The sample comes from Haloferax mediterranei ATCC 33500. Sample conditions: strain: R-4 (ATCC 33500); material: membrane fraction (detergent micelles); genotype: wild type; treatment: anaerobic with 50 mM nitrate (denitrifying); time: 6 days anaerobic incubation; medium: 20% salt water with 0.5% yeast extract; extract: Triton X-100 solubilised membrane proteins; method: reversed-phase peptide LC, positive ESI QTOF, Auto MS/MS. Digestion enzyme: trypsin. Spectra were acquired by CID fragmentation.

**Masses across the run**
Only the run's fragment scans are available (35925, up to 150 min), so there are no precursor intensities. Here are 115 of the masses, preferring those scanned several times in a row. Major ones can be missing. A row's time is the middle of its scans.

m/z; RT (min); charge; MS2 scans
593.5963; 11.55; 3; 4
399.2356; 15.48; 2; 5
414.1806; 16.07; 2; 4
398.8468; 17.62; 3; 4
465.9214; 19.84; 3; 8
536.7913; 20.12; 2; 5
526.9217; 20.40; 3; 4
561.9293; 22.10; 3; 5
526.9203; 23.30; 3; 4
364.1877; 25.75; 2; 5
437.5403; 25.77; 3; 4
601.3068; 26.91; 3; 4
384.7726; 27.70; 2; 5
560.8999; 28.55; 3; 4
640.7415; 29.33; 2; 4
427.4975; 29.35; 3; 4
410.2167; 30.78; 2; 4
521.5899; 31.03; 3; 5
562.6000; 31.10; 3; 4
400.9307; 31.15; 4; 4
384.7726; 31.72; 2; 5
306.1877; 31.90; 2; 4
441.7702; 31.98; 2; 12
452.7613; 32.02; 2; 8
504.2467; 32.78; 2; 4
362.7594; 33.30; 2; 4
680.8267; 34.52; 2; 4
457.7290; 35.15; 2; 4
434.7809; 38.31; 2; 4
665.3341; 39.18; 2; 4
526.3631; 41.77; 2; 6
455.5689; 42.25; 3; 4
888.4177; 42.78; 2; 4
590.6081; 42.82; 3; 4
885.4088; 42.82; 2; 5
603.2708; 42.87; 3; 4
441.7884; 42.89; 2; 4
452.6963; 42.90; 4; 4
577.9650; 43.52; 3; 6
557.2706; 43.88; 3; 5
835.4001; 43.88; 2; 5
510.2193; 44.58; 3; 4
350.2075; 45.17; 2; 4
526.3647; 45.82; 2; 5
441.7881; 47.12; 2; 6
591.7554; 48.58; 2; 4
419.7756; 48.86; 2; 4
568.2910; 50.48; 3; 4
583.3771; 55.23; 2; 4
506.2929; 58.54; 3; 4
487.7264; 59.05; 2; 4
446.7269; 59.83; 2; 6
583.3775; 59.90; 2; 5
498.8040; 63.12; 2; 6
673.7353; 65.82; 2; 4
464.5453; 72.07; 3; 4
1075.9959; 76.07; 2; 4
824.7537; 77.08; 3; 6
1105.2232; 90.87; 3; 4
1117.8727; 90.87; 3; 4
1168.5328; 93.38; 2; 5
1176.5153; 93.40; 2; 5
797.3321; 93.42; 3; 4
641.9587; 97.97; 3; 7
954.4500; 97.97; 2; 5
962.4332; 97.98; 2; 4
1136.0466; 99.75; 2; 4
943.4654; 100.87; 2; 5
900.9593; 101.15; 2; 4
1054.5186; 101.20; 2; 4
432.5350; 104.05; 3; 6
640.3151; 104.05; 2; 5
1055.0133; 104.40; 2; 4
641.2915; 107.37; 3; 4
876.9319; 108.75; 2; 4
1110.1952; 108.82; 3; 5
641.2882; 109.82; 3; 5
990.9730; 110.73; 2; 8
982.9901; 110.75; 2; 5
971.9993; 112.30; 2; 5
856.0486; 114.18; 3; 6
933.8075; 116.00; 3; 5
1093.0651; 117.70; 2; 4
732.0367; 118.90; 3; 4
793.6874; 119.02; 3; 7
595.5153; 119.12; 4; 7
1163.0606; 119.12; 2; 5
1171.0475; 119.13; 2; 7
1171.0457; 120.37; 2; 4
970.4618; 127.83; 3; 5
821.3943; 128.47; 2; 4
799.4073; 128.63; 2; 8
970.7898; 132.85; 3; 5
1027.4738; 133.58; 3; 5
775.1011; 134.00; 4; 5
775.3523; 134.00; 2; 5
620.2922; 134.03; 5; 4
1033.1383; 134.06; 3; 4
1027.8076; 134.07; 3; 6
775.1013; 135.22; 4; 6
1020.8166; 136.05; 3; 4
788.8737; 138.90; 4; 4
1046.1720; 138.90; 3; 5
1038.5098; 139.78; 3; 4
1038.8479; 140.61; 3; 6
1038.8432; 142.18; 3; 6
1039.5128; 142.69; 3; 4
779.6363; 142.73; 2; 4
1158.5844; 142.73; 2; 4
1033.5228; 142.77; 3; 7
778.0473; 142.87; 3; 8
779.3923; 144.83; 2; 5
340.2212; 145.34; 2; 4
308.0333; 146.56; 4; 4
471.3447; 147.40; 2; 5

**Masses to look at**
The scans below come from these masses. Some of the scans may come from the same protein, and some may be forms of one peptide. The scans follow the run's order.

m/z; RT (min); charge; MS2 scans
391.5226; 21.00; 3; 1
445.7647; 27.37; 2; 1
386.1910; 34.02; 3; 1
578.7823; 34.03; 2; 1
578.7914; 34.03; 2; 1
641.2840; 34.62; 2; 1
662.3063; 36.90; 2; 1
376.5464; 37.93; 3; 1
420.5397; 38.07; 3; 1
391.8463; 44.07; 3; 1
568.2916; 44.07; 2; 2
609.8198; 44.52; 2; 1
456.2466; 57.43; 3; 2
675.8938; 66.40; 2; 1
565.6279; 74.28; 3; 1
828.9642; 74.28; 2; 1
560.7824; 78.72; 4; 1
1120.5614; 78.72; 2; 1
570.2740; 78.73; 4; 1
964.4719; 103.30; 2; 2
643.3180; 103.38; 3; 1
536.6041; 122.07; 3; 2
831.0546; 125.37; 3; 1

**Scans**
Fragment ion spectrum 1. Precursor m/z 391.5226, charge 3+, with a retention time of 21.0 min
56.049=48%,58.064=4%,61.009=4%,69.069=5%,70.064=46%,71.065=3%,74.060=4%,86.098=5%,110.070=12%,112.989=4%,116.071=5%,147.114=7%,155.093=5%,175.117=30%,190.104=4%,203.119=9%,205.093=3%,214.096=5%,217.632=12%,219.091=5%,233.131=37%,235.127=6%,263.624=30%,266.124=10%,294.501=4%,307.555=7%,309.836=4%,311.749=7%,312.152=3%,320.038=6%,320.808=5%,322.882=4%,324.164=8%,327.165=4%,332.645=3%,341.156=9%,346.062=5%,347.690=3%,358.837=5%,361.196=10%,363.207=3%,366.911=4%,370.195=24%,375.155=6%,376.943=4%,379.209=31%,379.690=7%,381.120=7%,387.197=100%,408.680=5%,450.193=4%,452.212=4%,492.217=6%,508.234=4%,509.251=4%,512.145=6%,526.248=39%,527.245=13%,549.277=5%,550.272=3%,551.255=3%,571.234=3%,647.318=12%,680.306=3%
Interpreted peaks: y1 +R 175.117; y3 +PD 387.197; y4 +Y 550.272; y5 +P 647.318; y5²⁺ 324.164; b2 +HQ 266.124; b3 +I 379.209; b4 +M(ox) 526.248; b4²⁺ 263.624; b5²⁺ +P 312.152; y8-H2O²⁺ 509.251; b3-H2O 361.196; b4-H2O 508.234; P immonium 70.064; L/I immonium 86.098; H immonium 110.070
Top candidate: HQIM(ox)PYPDR
ID confidence: very high
Not ruled out: n/a

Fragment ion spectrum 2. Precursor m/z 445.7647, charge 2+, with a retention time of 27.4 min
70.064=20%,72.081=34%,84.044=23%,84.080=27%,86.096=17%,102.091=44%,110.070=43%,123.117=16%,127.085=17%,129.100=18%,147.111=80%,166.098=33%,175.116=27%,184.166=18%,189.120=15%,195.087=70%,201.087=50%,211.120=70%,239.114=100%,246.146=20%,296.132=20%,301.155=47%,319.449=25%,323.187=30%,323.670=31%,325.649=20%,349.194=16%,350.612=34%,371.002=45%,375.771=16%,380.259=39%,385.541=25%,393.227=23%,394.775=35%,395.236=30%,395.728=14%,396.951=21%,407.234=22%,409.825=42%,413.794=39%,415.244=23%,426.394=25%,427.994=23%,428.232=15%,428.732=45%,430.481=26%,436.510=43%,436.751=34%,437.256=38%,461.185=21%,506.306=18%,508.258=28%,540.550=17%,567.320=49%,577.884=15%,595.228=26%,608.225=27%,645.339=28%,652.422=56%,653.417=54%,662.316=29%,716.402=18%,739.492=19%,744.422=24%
Interpreted peaks: y1 +K 147.111; y7²⁺ 395.236; b2 +TH 239.114; b3 +G 296.132; b6 +VLH 645.339; y1-H2O 129.100; a2 211.120; precursor-H2O²⁺ 436.751; internal HGVL 407.234; V immonium 72.081; K-NH3 immonium 84.080; L/I immonium 86.096; H immonium 110.070; precursor-H2O²⁺+i 437.256
Top candidate: THGVLHVK
ID confidence: high
Not ruled out: n/a

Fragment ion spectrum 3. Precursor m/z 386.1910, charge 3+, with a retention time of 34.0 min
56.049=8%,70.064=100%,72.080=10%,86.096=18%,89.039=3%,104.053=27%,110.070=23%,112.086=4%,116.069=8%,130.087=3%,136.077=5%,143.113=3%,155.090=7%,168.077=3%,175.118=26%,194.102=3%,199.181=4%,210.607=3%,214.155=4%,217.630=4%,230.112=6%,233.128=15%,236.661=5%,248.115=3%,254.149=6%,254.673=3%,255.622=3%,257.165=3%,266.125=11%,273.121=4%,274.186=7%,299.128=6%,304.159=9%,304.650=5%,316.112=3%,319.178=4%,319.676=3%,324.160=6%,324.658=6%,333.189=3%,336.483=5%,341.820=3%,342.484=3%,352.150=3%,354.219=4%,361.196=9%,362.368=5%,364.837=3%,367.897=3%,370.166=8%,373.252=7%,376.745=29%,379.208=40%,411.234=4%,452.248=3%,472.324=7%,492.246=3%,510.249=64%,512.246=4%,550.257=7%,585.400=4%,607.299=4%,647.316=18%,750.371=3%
Relative to scan 1, this peptide measures about 15.99 Da lighter. The peaks in common include scan 1's b2, b3, y1, y5 and y5²⁺. Shifted by that mass, divided by the ion's charge: that scan's b4 to 510.249, b5²⁺ to 304.159.
Interpreted peaks: y1 +R 175.118; y3²⁺ +PD 194.102; y4 +Y 550.257; y5 +P 647.316; y5²⁺ 324.160; b2 +HQ 266.125; b3 +I 379.208; b4 +M 510.249; b5 +P 607.299; b5²⁺ 304.159; y2-NH3 273.121; y3-NH3 370.166; b2-H2O 248.115; b3-H2O 361.196; b4-H2O 492.246; P immonium 70.064; L/I immonium 86.096; M immonium 104.053; H immonium 110.070; R-NH3 immonium 112.086; Y immonium 136.077
Top candidate: HQIMPYPDR
ID confidence: very high
Not ruled out: n/a

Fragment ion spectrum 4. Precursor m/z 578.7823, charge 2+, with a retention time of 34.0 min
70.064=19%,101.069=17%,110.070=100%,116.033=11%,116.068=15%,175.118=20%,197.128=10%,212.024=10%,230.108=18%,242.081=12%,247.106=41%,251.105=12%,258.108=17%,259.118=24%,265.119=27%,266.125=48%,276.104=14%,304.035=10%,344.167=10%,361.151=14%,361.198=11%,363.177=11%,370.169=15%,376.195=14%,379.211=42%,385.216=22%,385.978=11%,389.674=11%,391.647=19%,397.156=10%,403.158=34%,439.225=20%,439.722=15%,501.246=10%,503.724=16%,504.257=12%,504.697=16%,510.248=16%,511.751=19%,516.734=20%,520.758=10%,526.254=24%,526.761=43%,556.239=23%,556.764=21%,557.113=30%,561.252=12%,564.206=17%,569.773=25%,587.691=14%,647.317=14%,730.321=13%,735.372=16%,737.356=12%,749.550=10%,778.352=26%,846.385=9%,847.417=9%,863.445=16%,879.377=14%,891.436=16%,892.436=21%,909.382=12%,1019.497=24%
The same neutral mass as scan 3, in a different charge state and at about the same time. Recurring here: that scan's b2, b3, b4, y1 and y5.
Interpreted peaks: y1 +R 175.118; y5 647.317; y6 +M 778.352; y6²⁺ 389.674; y7 +I 891.436; y8 +Q 1019.497; b2 +HQ 266.125; b3 +I 379.211; b4 +M 510.248; y3-NH3 370.169; y8-H2O²⁺ 501.246; b3-H2O 361.198; precursor-H2O²⁺ 569.773; P immonium 70.064; Q immonium 101.069; H immonium 110.070
Top candidate: HQIMPYPDR
ID confidence: very high
Not ruled out: n/a

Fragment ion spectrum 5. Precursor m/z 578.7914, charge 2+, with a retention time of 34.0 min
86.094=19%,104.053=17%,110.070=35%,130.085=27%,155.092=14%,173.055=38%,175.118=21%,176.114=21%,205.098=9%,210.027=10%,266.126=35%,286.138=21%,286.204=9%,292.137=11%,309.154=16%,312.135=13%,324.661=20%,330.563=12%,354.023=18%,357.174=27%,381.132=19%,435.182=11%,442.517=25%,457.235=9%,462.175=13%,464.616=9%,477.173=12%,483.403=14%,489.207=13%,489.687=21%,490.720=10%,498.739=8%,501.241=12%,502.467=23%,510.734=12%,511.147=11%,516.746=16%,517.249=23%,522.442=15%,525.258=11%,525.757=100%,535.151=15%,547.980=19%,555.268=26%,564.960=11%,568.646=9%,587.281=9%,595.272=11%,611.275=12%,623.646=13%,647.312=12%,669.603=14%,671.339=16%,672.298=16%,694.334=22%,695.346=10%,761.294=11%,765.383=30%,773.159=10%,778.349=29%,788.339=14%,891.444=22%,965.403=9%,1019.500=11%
Same neutral mass as scan 3, at another charge and at about the same time. Recurring here: that scan's b2, y1 and y5.
Interpreted peaks: y1 +R 175.118; y5 647.312; y6 +M 778.349; y7 +I 891.444; y8 +Q 1019.500; b2 +HQ 266.126; y8-H2O²⁺ 501.241; b8-NH3 965.403; L/I immonium 86.094; M immonium 104.053; H immonium 110.070
Top candidate: HQIMPYPDR
ID confidence: high
Not ruled out: n/a

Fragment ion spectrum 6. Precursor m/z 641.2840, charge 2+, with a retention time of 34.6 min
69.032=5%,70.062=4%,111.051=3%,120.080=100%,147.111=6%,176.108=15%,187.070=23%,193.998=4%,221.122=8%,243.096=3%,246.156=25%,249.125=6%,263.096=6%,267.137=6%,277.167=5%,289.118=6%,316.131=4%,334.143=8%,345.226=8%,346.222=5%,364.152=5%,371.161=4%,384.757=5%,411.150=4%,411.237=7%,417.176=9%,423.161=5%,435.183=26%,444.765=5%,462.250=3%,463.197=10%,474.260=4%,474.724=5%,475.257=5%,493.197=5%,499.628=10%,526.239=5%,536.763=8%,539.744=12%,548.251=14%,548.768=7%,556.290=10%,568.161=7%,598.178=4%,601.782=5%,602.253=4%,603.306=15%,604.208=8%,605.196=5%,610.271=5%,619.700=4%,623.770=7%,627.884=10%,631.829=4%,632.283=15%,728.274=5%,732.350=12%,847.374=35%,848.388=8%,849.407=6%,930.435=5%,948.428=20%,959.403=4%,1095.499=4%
Interpreted peaks: y2 +AR 246.156; y3 +V 345.226; y4 +E 474.260; y5 +E 603.306; y6 +E 732.350; y7 +D 847.374; y8 +T 948.428; y8²⁺ 474.724; y9 +F 1095.499; y9²⁺ 548.251; b2 +AD 187.070; b3 +F 334.143; b4 +T 435.183; y9-NH3²⁺ 539.744; b3-H2O 316.131; b4-H2O 417.176; precursor-H2O²⁺ 632.283; internal FT 249.125; internal DFT 364.152; F immonium 120.080
Top candidate: ADFTDEEEVAR
ID confidence: very high
Not ruled out: n/a

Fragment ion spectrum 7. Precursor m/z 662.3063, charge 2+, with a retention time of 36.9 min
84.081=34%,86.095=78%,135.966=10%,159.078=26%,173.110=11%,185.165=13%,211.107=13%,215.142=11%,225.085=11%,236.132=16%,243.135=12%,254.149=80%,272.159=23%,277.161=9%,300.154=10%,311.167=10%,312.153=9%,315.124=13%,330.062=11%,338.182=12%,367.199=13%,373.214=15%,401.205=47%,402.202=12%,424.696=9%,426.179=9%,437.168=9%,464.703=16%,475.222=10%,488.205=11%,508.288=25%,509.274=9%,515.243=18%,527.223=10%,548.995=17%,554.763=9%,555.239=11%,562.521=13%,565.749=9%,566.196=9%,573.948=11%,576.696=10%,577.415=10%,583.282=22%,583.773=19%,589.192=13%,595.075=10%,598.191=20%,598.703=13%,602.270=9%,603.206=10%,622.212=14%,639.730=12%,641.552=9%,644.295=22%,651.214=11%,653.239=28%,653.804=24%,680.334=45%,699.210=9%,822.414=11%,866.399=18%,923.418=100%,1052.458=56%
Interpreted peaks: y2 +YR 338.182; y4 +GI 508.288; y6 +GD 680.334; y8 +GE 866.399; y9 +G 923.418; y10 +E 1052.458; y11²⁺ +L 583.282; b2 +AS 159.078; b3 +L 272.159; b4 +E 401.205; b6 +GG 515.243; b7 +E 644.295; y8-H2O²⁺ 424.696; b3-H2O 254.149; precursor-NH3²⁺ 653.804; internal LE 243.135; internal LEG 300.154; L/I immonium 86.095
Top candidate: ASLEGGEGDGIYR
ID confidence: high
Not ruled out: n/a

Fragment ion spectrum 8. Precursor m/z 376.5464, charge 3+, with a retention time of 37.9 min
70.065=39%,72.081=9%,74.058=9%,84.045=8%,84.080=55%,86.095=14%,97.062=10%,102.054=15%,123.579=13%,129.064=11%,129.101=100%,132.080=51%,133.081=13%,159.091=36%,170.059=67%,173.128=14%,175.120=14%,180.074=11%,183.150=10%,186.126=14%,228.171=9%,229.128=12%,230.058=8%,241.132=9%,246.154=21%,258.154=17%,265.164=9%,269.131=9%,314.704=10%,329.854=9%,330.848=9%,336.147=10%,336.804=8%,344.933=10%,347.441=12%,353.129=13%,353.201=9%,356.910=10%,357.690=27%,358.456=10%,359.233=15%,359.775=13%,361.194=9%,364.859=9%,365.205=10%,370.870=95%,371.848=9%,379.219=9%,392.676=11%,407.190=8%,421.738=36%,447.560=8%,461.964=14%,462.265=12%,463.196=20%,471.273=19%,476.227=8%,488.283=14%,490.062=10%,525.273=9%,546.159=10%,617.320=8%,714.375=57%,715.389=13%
Interpreted peaks: y1 +R 175.120; y2 +A 246.154; y2²⁺ 123.579; y3 +I 359.233; y4 +E 488.283; y5 +E 617.320; y6 +P 714.375; y6²⁺ 357.690; y7²⁺ +K 421.738; y8²⁺ +V 471.273; y2-NH3 229.128; y8-H2O²⁺ 462.265; a2 258.154; precursor-NH3³⁺ 370.870; P immonium 70.065; V immonium 72.081; E-H2O immonium 84.045; K-NH3 immonium 84.080; L/I immonium 86.095; E immonium 102.054; W immonium 159.091
Top candidate: WVKPEEIAR
ID confidence: very high
Not ruled out: n/a

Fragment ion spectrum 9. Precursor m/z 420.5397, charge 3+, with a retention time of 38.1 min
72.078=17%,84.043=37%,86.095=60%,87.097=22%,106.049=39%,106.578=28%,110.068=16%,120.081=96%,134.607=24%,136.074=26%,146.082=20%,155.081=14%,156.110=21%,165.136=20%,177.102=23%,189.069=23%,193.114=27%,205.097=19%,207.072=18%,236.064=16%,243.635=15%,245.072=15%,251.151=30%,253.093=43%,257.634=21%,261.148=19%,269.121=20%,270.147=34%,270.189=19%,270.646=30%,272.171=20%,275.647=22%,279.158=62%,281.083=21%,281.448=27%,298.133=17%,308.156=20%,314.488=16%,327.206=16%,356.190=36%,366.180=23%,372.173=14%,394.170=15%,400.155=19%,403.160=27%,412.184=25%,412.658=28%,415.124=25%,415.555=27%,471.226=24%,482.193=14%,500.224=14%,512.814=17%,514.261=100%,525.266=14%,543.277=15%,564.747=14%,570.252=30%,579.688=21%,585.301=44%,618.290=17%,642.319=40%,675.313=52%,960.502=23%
Interpreted peaks: y1 +S 106.049; y3 +HL 356.190; y4 +D 471.226; y5 +F 618.290; y6 +G 675.313; b2 +LR 270.189; b3²⁺ +D 193.114; b4 +E 514.261; b4²⁺ 257.634; b5 +A 585.301; b6 +G 642.319; y10-H2O²⁺ 564.747; internal DHL 366.180; L/I immonium 86.095; H immonium 110.068; F immonium 120.081
Top candidate: LRDEAGFDHLS
ID confidence: very high
Not ruled out: n/a

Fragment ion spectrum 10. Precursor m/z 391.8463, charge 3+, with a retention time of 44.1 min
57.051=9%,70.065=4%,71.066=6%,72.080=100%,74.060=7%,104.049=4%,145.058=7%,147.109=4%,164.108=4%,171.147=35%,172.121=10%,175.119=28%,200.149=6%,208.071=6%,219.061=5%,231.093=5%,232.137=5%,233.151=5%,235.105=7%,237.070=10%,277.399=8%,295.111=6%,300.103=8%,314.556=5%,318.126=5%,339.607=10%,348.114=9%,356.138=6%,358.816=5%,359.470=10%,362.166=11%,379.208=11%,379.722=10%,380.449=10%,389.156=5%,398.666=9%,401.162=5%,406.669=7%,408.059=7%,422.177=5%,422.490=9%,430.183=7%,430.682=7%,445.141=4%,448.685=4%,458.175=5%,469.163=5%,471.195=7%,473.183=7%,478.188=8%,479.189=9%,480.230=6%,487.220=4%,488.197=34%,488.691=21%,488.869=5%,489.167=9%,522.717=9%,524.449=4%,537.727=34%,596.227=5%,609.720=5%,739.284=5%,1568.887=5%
Interpreted peaks: y1 +R 175.119; y2 +G 232.137; y3 +F 379.208; y8²⁺ 430.682; y9²⁺ +D 488.197; y10²⁺ +V 537.727; y9-H2O²⁺ 479.189; a2 171.147; V immonium 72.080
Top candidate: VVDAAVSDFGR with a calcium ion in place of two protons (+37.947 Da); the site is not settled
ID confidence: high
Not ruled out: n/a

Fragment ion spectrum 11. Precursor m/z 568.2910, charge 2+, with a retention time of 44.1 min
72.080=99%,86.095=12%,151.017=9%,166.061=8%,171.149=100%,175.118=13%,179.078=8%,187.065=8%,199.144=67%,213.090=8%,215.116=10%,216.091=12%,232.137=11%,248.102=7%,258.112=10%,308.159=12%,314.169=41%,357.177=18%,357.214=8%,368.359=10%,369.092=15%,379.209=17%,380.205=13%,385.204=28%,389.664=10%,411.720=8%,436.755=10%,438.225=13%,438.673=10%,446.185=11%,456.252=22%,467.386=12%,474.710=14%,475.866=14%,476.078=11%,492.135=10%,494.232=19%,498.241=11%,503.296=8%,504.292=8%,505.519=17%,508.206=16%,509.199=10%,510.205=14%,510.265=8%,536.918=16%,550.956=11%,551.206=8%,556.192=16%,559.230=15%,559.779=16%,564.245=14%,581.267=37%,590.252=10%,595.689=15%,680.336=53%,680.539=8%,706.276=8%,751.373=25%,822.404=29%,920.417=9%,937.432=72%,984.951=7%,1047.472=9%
Against scan 10, the neutral mass is about 37.95 Da lighter. Recurring here: that scan's y1, y2 and y3.
Interpreted peaks: y1 +R 175.118; y2 +G 232.137; y3 +F 379.209; y4 +D 494.232; y5 +S 581.267; y6 +V 680.336; y7 +A 751.373; y8 +A 822.404; y9 +D 937.432; b2 +VV 199.144; b3 +D 314.169; b4 +A 385.204; b5 +A 456.252; y2-NH3 215.116; y5-NH3 564.245; y9-NH3 920.417; a2 171.149; a4 357.214; precursor-NH3²⁺ 559.779; internal VDAA 357.177; V immonium 72.080
Top candidate: VVDAAVSDFGR
ID confidence: very high
Not ruled out: n/a

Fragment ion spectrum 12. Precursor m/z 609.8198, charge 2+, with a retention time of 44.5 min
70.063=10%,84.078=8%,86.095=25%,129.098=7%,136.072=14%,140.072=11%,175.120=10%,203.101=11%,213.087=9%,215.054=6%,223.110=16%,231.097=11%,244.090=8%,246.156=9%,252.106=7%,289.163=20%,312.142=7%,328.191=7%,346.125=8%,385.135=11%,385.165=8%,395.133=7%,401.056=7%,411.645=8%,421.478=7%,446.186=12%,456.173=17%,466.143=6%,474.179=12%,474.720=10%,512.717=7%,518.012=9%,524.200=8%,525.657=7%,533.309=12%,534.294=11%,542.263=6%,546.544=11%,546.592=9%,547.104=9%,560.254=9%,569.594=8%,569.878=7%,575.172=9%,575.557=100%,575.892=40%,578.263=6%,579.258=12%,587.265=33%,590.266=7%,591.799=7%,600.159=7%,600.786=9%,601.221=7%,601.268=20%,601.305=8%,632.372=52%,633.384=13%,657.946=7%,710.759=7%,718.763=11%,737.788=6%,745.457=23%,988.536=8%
Interpreted peaks: y1 +R 175.120; y2 +A 246.156; y5 +SIS 533.309; y6 +V 632.372; y7 +I 745.457; y10 +DGA 988.536; b2 +ET 231.097; b3 +D 346.125; b5 +GA 474.179; b6 +I 587.265; b2-H2O 213.087; b4-H2O 385.135; b5-H2O 456.173; a2 203.101; a5 446.186; precursor-NH3²⁺ 601.305; internal DGA 244.090; L/I immonium 86.095
Top candidate: ETDGAIVSISAR
ID confidence: very high
Not ruled out: n/a

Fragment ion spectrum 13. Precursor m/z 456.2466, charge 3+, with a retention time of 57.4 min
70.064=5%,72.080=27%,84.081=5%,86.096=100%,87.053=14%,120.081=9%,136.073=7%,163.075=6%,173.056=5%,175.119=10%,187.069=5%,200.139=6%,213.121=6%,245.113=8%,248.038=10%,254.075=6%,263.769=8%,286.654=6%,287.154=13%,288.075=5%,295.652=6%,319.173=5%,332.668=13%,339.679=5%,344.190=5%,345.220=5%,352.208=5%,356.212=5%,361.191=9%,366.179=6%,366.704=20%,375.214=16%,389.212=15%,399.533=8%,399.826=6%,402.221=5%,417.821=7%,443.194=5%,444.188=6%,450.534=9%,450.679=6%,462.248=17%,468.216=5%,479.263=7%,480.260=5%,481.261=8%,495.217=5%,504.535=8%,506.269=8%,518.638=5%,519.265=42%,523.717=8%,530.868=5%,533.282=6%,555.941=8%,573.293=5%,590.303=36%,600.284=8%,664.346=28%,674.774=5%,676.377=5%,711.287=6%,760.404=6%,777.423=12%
Interpreted peaks: y1 +R 175.119; y3 +TW 462.248; y4 +G 519.265; y5 +A 590.303; y5²⁺ 295.652; b3 +IDH 366.179; b4 +L 479.263; b6 +AN 664.346; b6²⁺ 332.668; b7 +I 777.423; b7²⁺ 389.212; y5-H2O²⁺ 286.654; b7-NH3 760.404; L/I immonium 86.096
Top candidate: IDHLANIAGTWR
ID confidence: very high
Not ruled out: n/a

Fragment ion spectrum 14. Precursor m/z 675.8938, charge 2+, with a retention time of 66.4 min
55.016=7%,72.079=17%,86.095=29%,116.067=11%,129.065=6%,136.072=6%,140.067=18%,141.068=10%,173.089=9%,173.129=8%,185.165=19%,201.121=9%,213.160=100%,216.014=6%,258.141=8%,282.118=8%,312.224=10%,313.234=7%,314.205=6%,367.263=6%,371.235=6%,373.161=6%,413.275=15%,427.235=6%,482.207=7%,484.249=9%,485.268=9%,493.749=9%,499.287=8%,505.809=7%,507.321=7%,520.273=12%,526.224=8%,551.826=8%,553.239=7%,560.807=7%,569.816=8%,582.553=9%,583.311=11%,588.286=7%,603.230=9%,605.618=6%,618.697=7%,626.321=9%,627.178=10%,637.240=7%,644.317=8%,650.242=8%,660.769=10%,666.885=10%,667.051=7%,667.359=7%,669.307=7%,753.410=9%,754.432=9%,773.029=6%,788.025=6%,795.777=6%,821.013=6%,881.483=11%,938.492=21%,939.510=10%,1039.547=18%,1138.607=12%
Interpreted peaks: y4 427.235; y5 +G 484.249; y6 +V 583.311; y8 +GL 753.410; y10 +GA 881.483; y11 +G 938.492; y12 +T 1039.547; y12²⁺ 520.273; y13 +V 1138.607; y13²⁺ 569.816; b2 +VL 213.160; b3 +V 312.224; b4 +T 413.275; y13-H2O²⁺ 560.807; a2 185.165; precursor-H2O²⁺ 666.885; internal GA 129.065; internal VT-CO 173.129; internal VT 201.121; internal VTG 258.141; internal GSH 282.118; internal LVT 314.205; V immonium 72.079; L/I immonium 86.095
Top candidate: VLVTGGAGLVGSHLA
ID confidence: very high
Not ruled out: n/a

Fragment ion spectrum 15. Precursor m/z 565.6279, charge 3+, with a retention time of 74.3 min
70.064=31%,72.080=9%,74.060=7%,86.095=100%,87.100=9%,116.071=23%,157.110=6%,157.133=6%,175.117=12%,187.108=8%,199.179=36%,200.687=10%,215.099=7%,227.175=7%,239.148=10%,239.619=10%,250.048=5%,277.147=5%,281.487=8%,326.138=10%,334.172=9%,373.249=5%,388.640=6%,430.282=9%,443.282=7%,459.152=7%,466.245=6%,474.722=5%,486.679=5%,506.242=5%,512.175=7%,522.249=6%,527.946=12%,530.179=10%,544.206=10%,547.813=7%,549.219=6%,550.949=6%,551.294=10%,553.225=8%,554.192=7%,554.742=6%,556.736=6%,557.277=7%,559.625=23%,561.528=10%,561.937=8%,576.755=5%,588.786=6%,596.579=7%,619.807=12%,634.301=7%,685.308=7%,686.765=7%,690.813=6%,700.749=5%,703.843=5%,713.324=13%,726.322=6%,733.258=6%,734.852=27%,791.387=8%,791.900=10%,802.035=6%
Interpreted peaks: y1 +R 175.117; y3 +VV 373.249; y4 +G 430.282; y11²⁺ 619.807; y13²⁺ +TE 734.852; y14²⁺ +L 791.387; b2 +LL 227.175; y1-H2O 157.110; a2 199.179; precursor-H2O³⁺ 559.625; V immonium 72.080; T immonium 74.060; L/I immonium 86.095; L/I immonium+i 87.100
Top candidate: LLTETIAEENLGVVR, carrying a calcium ion in place of two protons (+37.947 Da) at an undetermined site
ID confidence: very low
Not ruled out: n/a

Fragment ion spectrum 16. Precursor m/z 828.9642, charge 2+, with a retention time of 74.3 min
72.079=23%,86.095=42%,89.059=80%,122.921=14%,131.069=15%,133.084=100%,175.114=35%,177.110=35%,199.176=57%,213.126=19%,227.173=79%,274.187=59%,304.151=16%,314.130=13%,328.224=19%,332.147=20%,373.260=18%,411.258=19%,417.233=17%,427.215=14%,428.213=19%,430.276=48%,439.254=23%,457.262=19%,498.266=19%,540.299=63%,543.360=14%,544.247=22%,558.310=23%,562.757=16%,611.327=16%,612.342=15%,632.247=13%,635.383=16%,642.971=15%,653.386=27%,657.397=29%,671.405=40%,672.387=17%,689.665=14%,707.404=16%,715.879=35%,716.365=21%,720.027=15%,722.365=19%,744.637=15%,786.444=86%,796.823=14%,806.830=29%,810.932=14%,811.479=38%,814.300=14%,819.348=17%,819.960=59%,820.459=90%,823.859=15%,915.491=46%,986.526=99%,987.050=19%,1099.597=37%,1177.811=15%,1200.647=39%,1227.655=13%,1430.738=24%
Interpreted peaks: y2 +VR 274.187; y3 +V 373.260; y4 +G 430.276; y5 +L 543.360; y6 +N 657.397; y7 +E 786.444; y8 +E 915.491; y9 +A 986.526; y10 +I 1099.597; y11 +T 1200.647; y13 +TE 1430.738; y13²⁺ 715.879; b2 +LL 227.173; b3 +T 328.224; b4 +E 457.262; b5 +T 558.310; b6 +I 671.405; b11 1227.655; b4-H2O 439.254; b5-H2O 540.299; b6-H2O 653.386; precursor-H2O²⁺ 819.960; precursor-NH3²⁺ 820.459; internal TET 332.147; V immonium 72.079; L/I immonium 86.095
Top candidate: LLTETIAEENLGVVR
ID confidence: very high
Not ruled out: n/a

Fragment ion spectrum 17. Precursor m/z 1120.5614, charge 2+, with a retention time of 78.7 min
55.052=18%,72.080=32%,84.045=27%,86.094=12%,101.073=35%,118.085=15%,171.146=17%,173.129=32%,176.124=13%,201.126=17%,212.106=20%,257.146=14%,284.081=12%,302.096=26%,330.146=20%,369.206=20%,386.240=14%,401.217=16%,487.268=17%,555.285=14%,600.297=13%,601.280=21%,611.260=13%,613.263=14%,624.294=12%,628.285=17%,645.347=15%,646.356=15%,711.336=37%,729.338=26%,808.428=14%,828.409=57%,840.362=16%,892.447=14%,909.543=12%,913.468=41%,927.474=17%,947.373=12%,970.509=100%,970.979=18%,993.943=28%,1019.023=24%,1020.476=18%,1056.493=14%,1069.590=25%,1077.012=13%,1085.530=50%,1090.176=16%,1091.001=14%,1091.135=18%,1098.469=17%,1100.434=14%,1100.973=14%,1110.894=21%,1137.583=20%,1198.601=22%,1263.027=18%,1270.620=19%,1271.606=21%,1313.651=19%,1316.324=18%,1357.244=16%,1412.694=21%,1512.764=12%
Interpreted peaks: y5 645.347; y8 +PDI 970.509; y9 +D 1085.530; y10 +L 1198.601; y11 +D 1313.651; y12 +V 1412.694; y16²⁺ 913.468; y17²⁺ +D 970.979; b2 +TV 201.126; b6 601.280; b7 +Q 729.338; b8 +V 828.409; b9 +V 927.474; b12 +DLD 1270.620; b7-H2O 711.336; b11-H2O 1137.583; a2 173.129; internal DGE 302.096; V immonium 72.080; E-H2O immonium 84.045; L/I immonium 86.094
Top candidate: TVVDGEQVVDLDPDIGYLHR
ID confidence: very high
Not ruled out: n/a

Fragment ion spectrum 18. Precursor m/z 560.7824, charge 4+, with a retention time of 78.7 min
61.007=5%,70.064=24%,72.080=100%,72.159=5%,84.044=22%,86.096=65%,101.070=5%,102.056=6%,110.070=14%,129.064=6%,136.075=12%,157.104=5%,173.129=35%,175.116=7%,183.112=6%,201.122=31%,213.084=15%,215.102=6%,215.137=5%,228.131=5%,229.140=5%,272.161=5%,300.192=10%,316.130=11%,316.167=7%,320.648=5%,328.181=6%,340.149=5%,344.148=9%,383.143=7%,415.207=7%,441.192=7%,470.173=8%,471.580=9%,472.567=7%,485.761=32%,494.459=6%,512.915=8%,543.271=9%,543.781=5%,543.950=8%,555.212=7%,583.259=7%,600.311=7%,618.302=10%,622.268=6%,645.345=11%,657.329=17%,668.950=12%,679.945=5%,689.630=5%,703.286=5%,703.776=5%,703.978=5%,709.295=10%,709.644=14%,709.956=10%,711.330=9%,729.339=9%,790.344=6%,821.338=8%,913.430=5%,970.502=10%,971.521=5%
Same neutral mass as scan 17, at another charge and at about the same time. Shared peaks include that scan's b2, b7, y5 and y8.
Interpreted peaks: y1 +R 175.116; y5 645.345; y8 +PDI 970.502; y8²⁺ 485.761; y9²⁺ +D 543.271; y11²⁺ +DL 657.329; y12³⁺ +V 471.580; b2 +TV 201.122; b3 +V 300.192; b7 729.339; b2-H2O 183.112; b7-H2O 711.330; a2 173.129; internal VD 215.102; P immonium 70.064; V immonium 72.080; E-H2O immonium 84.044; L/I immonium 86.096; Q immonium 101.070; E immonium 102.056; H immonium 110.070; Y immonium 136.075
Top candidate: TVVDGEQVVDLDPDIGYLHR
ID confidence: high
Not ruled out: n/a

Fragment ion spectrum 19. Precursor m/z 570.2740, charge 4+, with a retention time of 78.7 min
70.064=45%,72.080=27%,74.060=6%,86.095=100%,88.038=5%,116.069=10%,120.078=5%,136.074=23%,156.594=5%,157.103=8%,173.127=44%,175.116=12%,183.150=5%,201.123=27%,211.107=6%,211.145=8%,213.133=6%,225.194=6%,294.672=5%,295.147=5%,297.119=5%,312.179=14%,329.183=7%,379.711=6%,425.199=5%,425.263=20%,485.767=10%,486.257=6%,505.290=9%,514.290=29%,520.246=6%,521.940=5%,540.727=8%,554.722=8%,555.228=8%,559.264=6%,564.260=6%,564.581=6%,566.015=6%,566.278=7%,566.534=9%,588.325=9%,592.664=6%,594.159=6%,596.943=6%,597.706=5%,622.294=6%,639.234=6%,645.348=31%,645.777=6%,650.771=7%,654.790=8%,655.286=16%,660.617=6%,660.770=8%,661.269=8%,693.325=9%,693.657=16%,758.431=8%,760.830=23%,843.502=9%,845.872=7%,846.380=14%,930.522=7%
Interpreted peaks: y1 +R 175.116; y2 +H 312.179; y2²⁺ 156.594; y3 +L 425.263; y3²⁺ 213.133; y4 +Y 588.325; y4²⁺ 294.672; y5 +G 645.348; y6 +I 758.431; y8²⁺ +PD 485.767; y18³⁺ 693.325; y18⁴⁺ 520.246; b2 +TV 201.123; b6 639.234; y2-NH3 295.147; a1 74.060; a2 173.127; precursor-NH3⁴⁺ 566.015; P immonium 70.064; V immonium 72.080; L/I immonium 86.095; Y immonium 136.074; y18³⁺+i 693.657
Top candidate: TVVDGEQVVDLDPDIGYLHR with a calcium ion in place of two protons (+37.947 Da) (unlocalised)
ID confidence: low
Not ruled out: n/a

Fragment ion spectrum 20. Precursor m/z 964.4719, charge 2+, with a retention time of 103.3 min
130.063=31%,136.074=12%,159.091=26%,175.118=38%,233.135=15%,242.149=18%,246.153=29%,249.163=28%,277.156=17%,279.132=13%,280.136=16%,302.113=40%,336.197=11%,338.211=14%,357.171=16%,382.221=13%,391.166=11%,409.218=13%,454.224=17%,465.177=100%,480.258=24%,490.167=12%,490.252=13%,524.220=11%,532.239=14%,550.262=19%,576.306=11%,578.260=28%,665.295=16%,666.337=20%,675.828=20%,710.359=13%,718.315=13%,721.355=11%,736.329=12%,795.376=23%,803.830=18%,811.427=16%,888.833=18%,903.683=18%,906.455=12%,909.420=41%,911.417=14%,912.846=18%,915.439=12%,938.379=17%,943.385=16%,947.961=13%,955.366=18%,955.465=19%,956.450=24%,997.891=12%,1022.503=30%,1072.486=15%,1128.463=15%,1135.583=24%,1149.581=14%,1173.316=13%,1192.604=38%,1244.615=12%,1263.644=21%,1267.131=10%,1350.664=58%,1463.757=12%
Interpreted peaks: y1 +R 175.118; y2 +A 246.153; y3 +Y 409.218; y4 +A 480.258; y5 +W 666.337; y6 +E 795.376; y7 +N 909.420; y8 +L 1022.503; y9 +L 1135.583; y10 +G 1192.604; y11 +A 1263.644; y12 +S 1350.664; y13 +I 1463.757; b2 +WD 302.113; b3 +Y 465.177; b4 +I 578.260; b5 +S 665.295; b6 +A 736.329; b6-H2O 718.315; a4 550.262; precursor-H2O²⁺ 955.465; internal AGL 242.149; internal YI 277.156; Y immonium 136.074; W immonium 159.091
Top candidate: WDYISAGLLNEWAYAR
ID confidence: very high
Not ruled out: n/a

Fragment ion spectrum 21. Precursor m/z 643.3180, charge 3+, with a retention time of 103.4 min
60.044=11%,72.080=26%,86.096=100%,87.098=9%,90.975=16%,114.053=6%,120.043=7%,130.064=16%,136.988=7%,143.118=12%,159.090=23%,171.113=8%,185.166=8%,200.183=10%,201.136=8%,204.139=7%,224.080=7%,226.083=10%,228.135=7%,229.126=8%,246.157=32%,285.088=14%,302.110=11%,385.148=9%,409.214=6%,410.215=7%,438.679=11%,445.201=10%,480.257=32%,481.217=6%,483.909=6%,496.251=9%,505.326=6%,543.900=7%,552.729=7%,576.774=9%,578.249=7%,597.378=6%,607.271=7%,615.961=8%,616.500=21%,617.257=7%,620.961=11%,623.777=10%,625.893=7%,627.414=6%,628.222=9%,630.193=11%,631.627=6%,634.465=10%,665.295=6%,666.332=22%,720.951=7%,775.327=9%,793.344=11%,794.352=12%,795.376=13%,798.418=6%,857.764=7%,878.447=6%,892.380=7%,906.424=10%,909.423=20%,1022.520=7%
Same neutral mass as scan 20, in a different charge state and at about the same time. Shared peaks include that scan's b5, y2, y3, y4, y5, y6, y7 and y8.
Interpreted peaks: y2 +AR 246.157; y3 +Y 409.214; y4 +A 480.257; y5 +W 666.332; y6 +E 795.376; y7 +N 909.423; y8 +L 1022.520; b2 +WD 302.110; b5 +YIS 665.295; b7 +AG 793.344; b8 +L 906.424; y2-NH3 229.126; y7-NH3 892.380; b7-H2O 775.327; internal GL-CO 143.118; internal GL 171.113; internal LN 228.135; S immonium 60.044; L/I immonium 86.096; W immonium 159.090; L/I immonium+i 87.098
Top candidate: WDYISAGLLNEWAYAR
ID confidence: very high
Not ruled out: n/a

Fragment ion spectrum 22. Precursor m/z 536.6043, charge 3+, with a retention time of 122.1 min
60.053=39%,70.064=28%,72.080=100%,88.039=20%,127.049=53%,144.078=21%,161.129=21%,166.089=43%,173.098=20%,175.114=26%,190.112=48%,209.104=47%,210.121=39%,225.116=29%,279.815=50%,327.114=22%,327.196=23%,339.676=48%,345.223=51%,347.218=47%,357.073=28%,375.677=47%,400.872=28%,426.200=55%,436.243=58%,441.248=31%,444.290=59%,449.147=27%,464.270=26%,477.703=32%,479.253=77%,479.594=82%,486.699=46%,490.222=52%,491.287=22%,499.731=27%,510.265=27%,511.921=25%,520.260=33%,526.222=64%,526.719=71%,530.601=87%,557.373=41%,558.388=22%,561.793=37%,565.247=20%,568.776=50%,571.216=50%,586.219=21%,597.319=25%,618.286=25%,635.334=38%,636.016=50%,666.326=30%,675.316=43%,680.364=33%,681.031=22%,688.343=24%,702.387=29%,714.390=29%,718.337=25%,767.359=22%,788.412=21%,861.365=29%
Interpreted peaks: y3 +IGR 345.223; y4 +V 444.290; y5 +L 557.373; y10²⁺ 561.793; y13³⁺ +ELA 479.253; b8-H2O 861.365; precursor-H2O³⁺ 530.601; V immonium 72.080; D immonium 88.039
Top candidate: GDELAELLGDLVIGR + a calcium ion in place of two protons (+37.947 Da) (site open)
ID confidence: low
Not ruled out: n/a

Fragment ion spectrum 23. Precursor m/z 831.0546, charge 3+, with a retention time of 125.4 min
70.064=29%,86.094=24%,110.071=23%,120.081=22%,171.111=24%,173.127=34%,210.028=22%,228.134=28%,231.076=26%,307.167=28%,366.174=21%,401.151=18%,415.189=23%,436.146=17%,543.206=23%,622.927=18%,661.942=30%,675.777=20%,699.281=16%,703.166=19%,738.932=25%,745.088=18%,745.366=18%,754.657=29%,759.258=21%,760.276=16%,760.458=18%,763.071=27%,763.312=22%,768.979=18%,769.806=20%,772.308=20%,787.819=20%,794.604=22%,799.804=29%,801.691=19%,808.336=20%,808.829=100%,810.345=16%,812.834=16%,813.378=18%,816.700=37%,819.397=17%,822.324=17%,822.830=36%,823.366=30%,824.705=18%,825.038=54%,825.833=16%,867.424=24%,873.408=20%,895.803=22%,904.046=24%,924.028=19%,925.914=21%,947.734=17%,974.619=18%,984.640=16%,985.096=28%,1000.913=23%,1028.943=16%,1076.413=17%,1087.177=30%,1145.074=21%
Interpreted peaks: nothing assigned
Top candidate: no peptide assigned

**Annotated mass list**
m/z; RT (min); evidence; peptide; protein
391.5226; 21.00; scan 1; HQIM(ox)PYPDR; nuoCD
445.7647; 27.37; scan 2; THGVLHVK; nuoCD
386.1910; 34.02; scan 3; HQIMPYPDR; nuoCD
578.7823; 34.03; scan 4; HQIMPYPDR; nuoCD
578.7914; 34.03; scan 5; HQIMPYPDR; nuoCD
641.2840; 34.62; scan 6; ADFTDEEEVAR; ywfD1
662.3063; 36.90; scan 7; ASLEGGEGDGIYR; ywfD1
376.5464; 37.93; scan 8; WVKPEEIAR; ywfD1
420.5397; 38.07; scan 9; LRDEAGFDHLS; nuoCD
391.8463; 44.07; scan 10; VVDAAVSDFGR + a calcium ion in place of two protons (+37.947 Da) (site open); ywfD1
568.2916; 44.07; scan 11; VVDAAVSDFGR; ywfD1
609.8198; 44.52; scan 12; ETDGAIVSISAR; ywfD1
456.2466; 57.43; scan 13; IDHLANIAGTWR; ywfD1
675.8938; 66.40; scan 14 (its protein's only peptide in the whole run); VLVTGGAGLVGSHLA; galE (rests on one peptide)
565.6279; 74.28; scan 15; LLTETIAEENLGVVR + a calcium ion in place of two protons (+37.947 Da) (site open) (only a guess); ywfD1, if the peptide is right
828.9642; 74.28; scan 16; LLTETIAEENLGVVR; ywfD1
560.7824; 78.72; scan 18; TVVDGEQVVDLDPDIGYLHR; nuoCD
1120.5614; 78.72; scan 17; TVVDGEQVVDLDPDIGYLHR; nuoCD
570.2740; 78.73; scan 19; TVVDGEQVVDLDPDIGYLHR plus a calcium ion in place of two protons (+37.947 Da), site not determined (only a guess); nuoCD, if the peptide is right
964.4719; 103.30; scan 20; WDYISAGLLNEWAYAR; nuoCD
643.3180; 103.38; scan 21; WDYISAGLLNEWAYAR; nuoCD
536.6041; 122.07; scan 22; GDELAELLGDLVIGR with a calcium ion in place of two protons (+37.947 Da) (unlocalised) (only a guess); nuoCD, if the peptide is right
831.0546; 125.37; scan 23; unknown; -

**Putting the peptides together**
- Scans 1, 2, 3, 4, 5, 9, 17, 18, 20 and 21: 5 peptides of NADH dehydrogenase, subunit CD (Ubiquinone) (nuoCD, I3R386). These scans cover residues 58-68, 197-224 and 237-261 of its 557 residues. Scans 19 and 22 may belong here too.
- Scans 6, 7, 8, 10, 11, 12, 13 and 16: 7 peptides of Glucose 1-dehydrogenase (ywfD1, I3R7E8). These scans cover residues 61-94, 131-155, 163-177 and 203-211 of its 235 residues. Scan 15 may belong here too.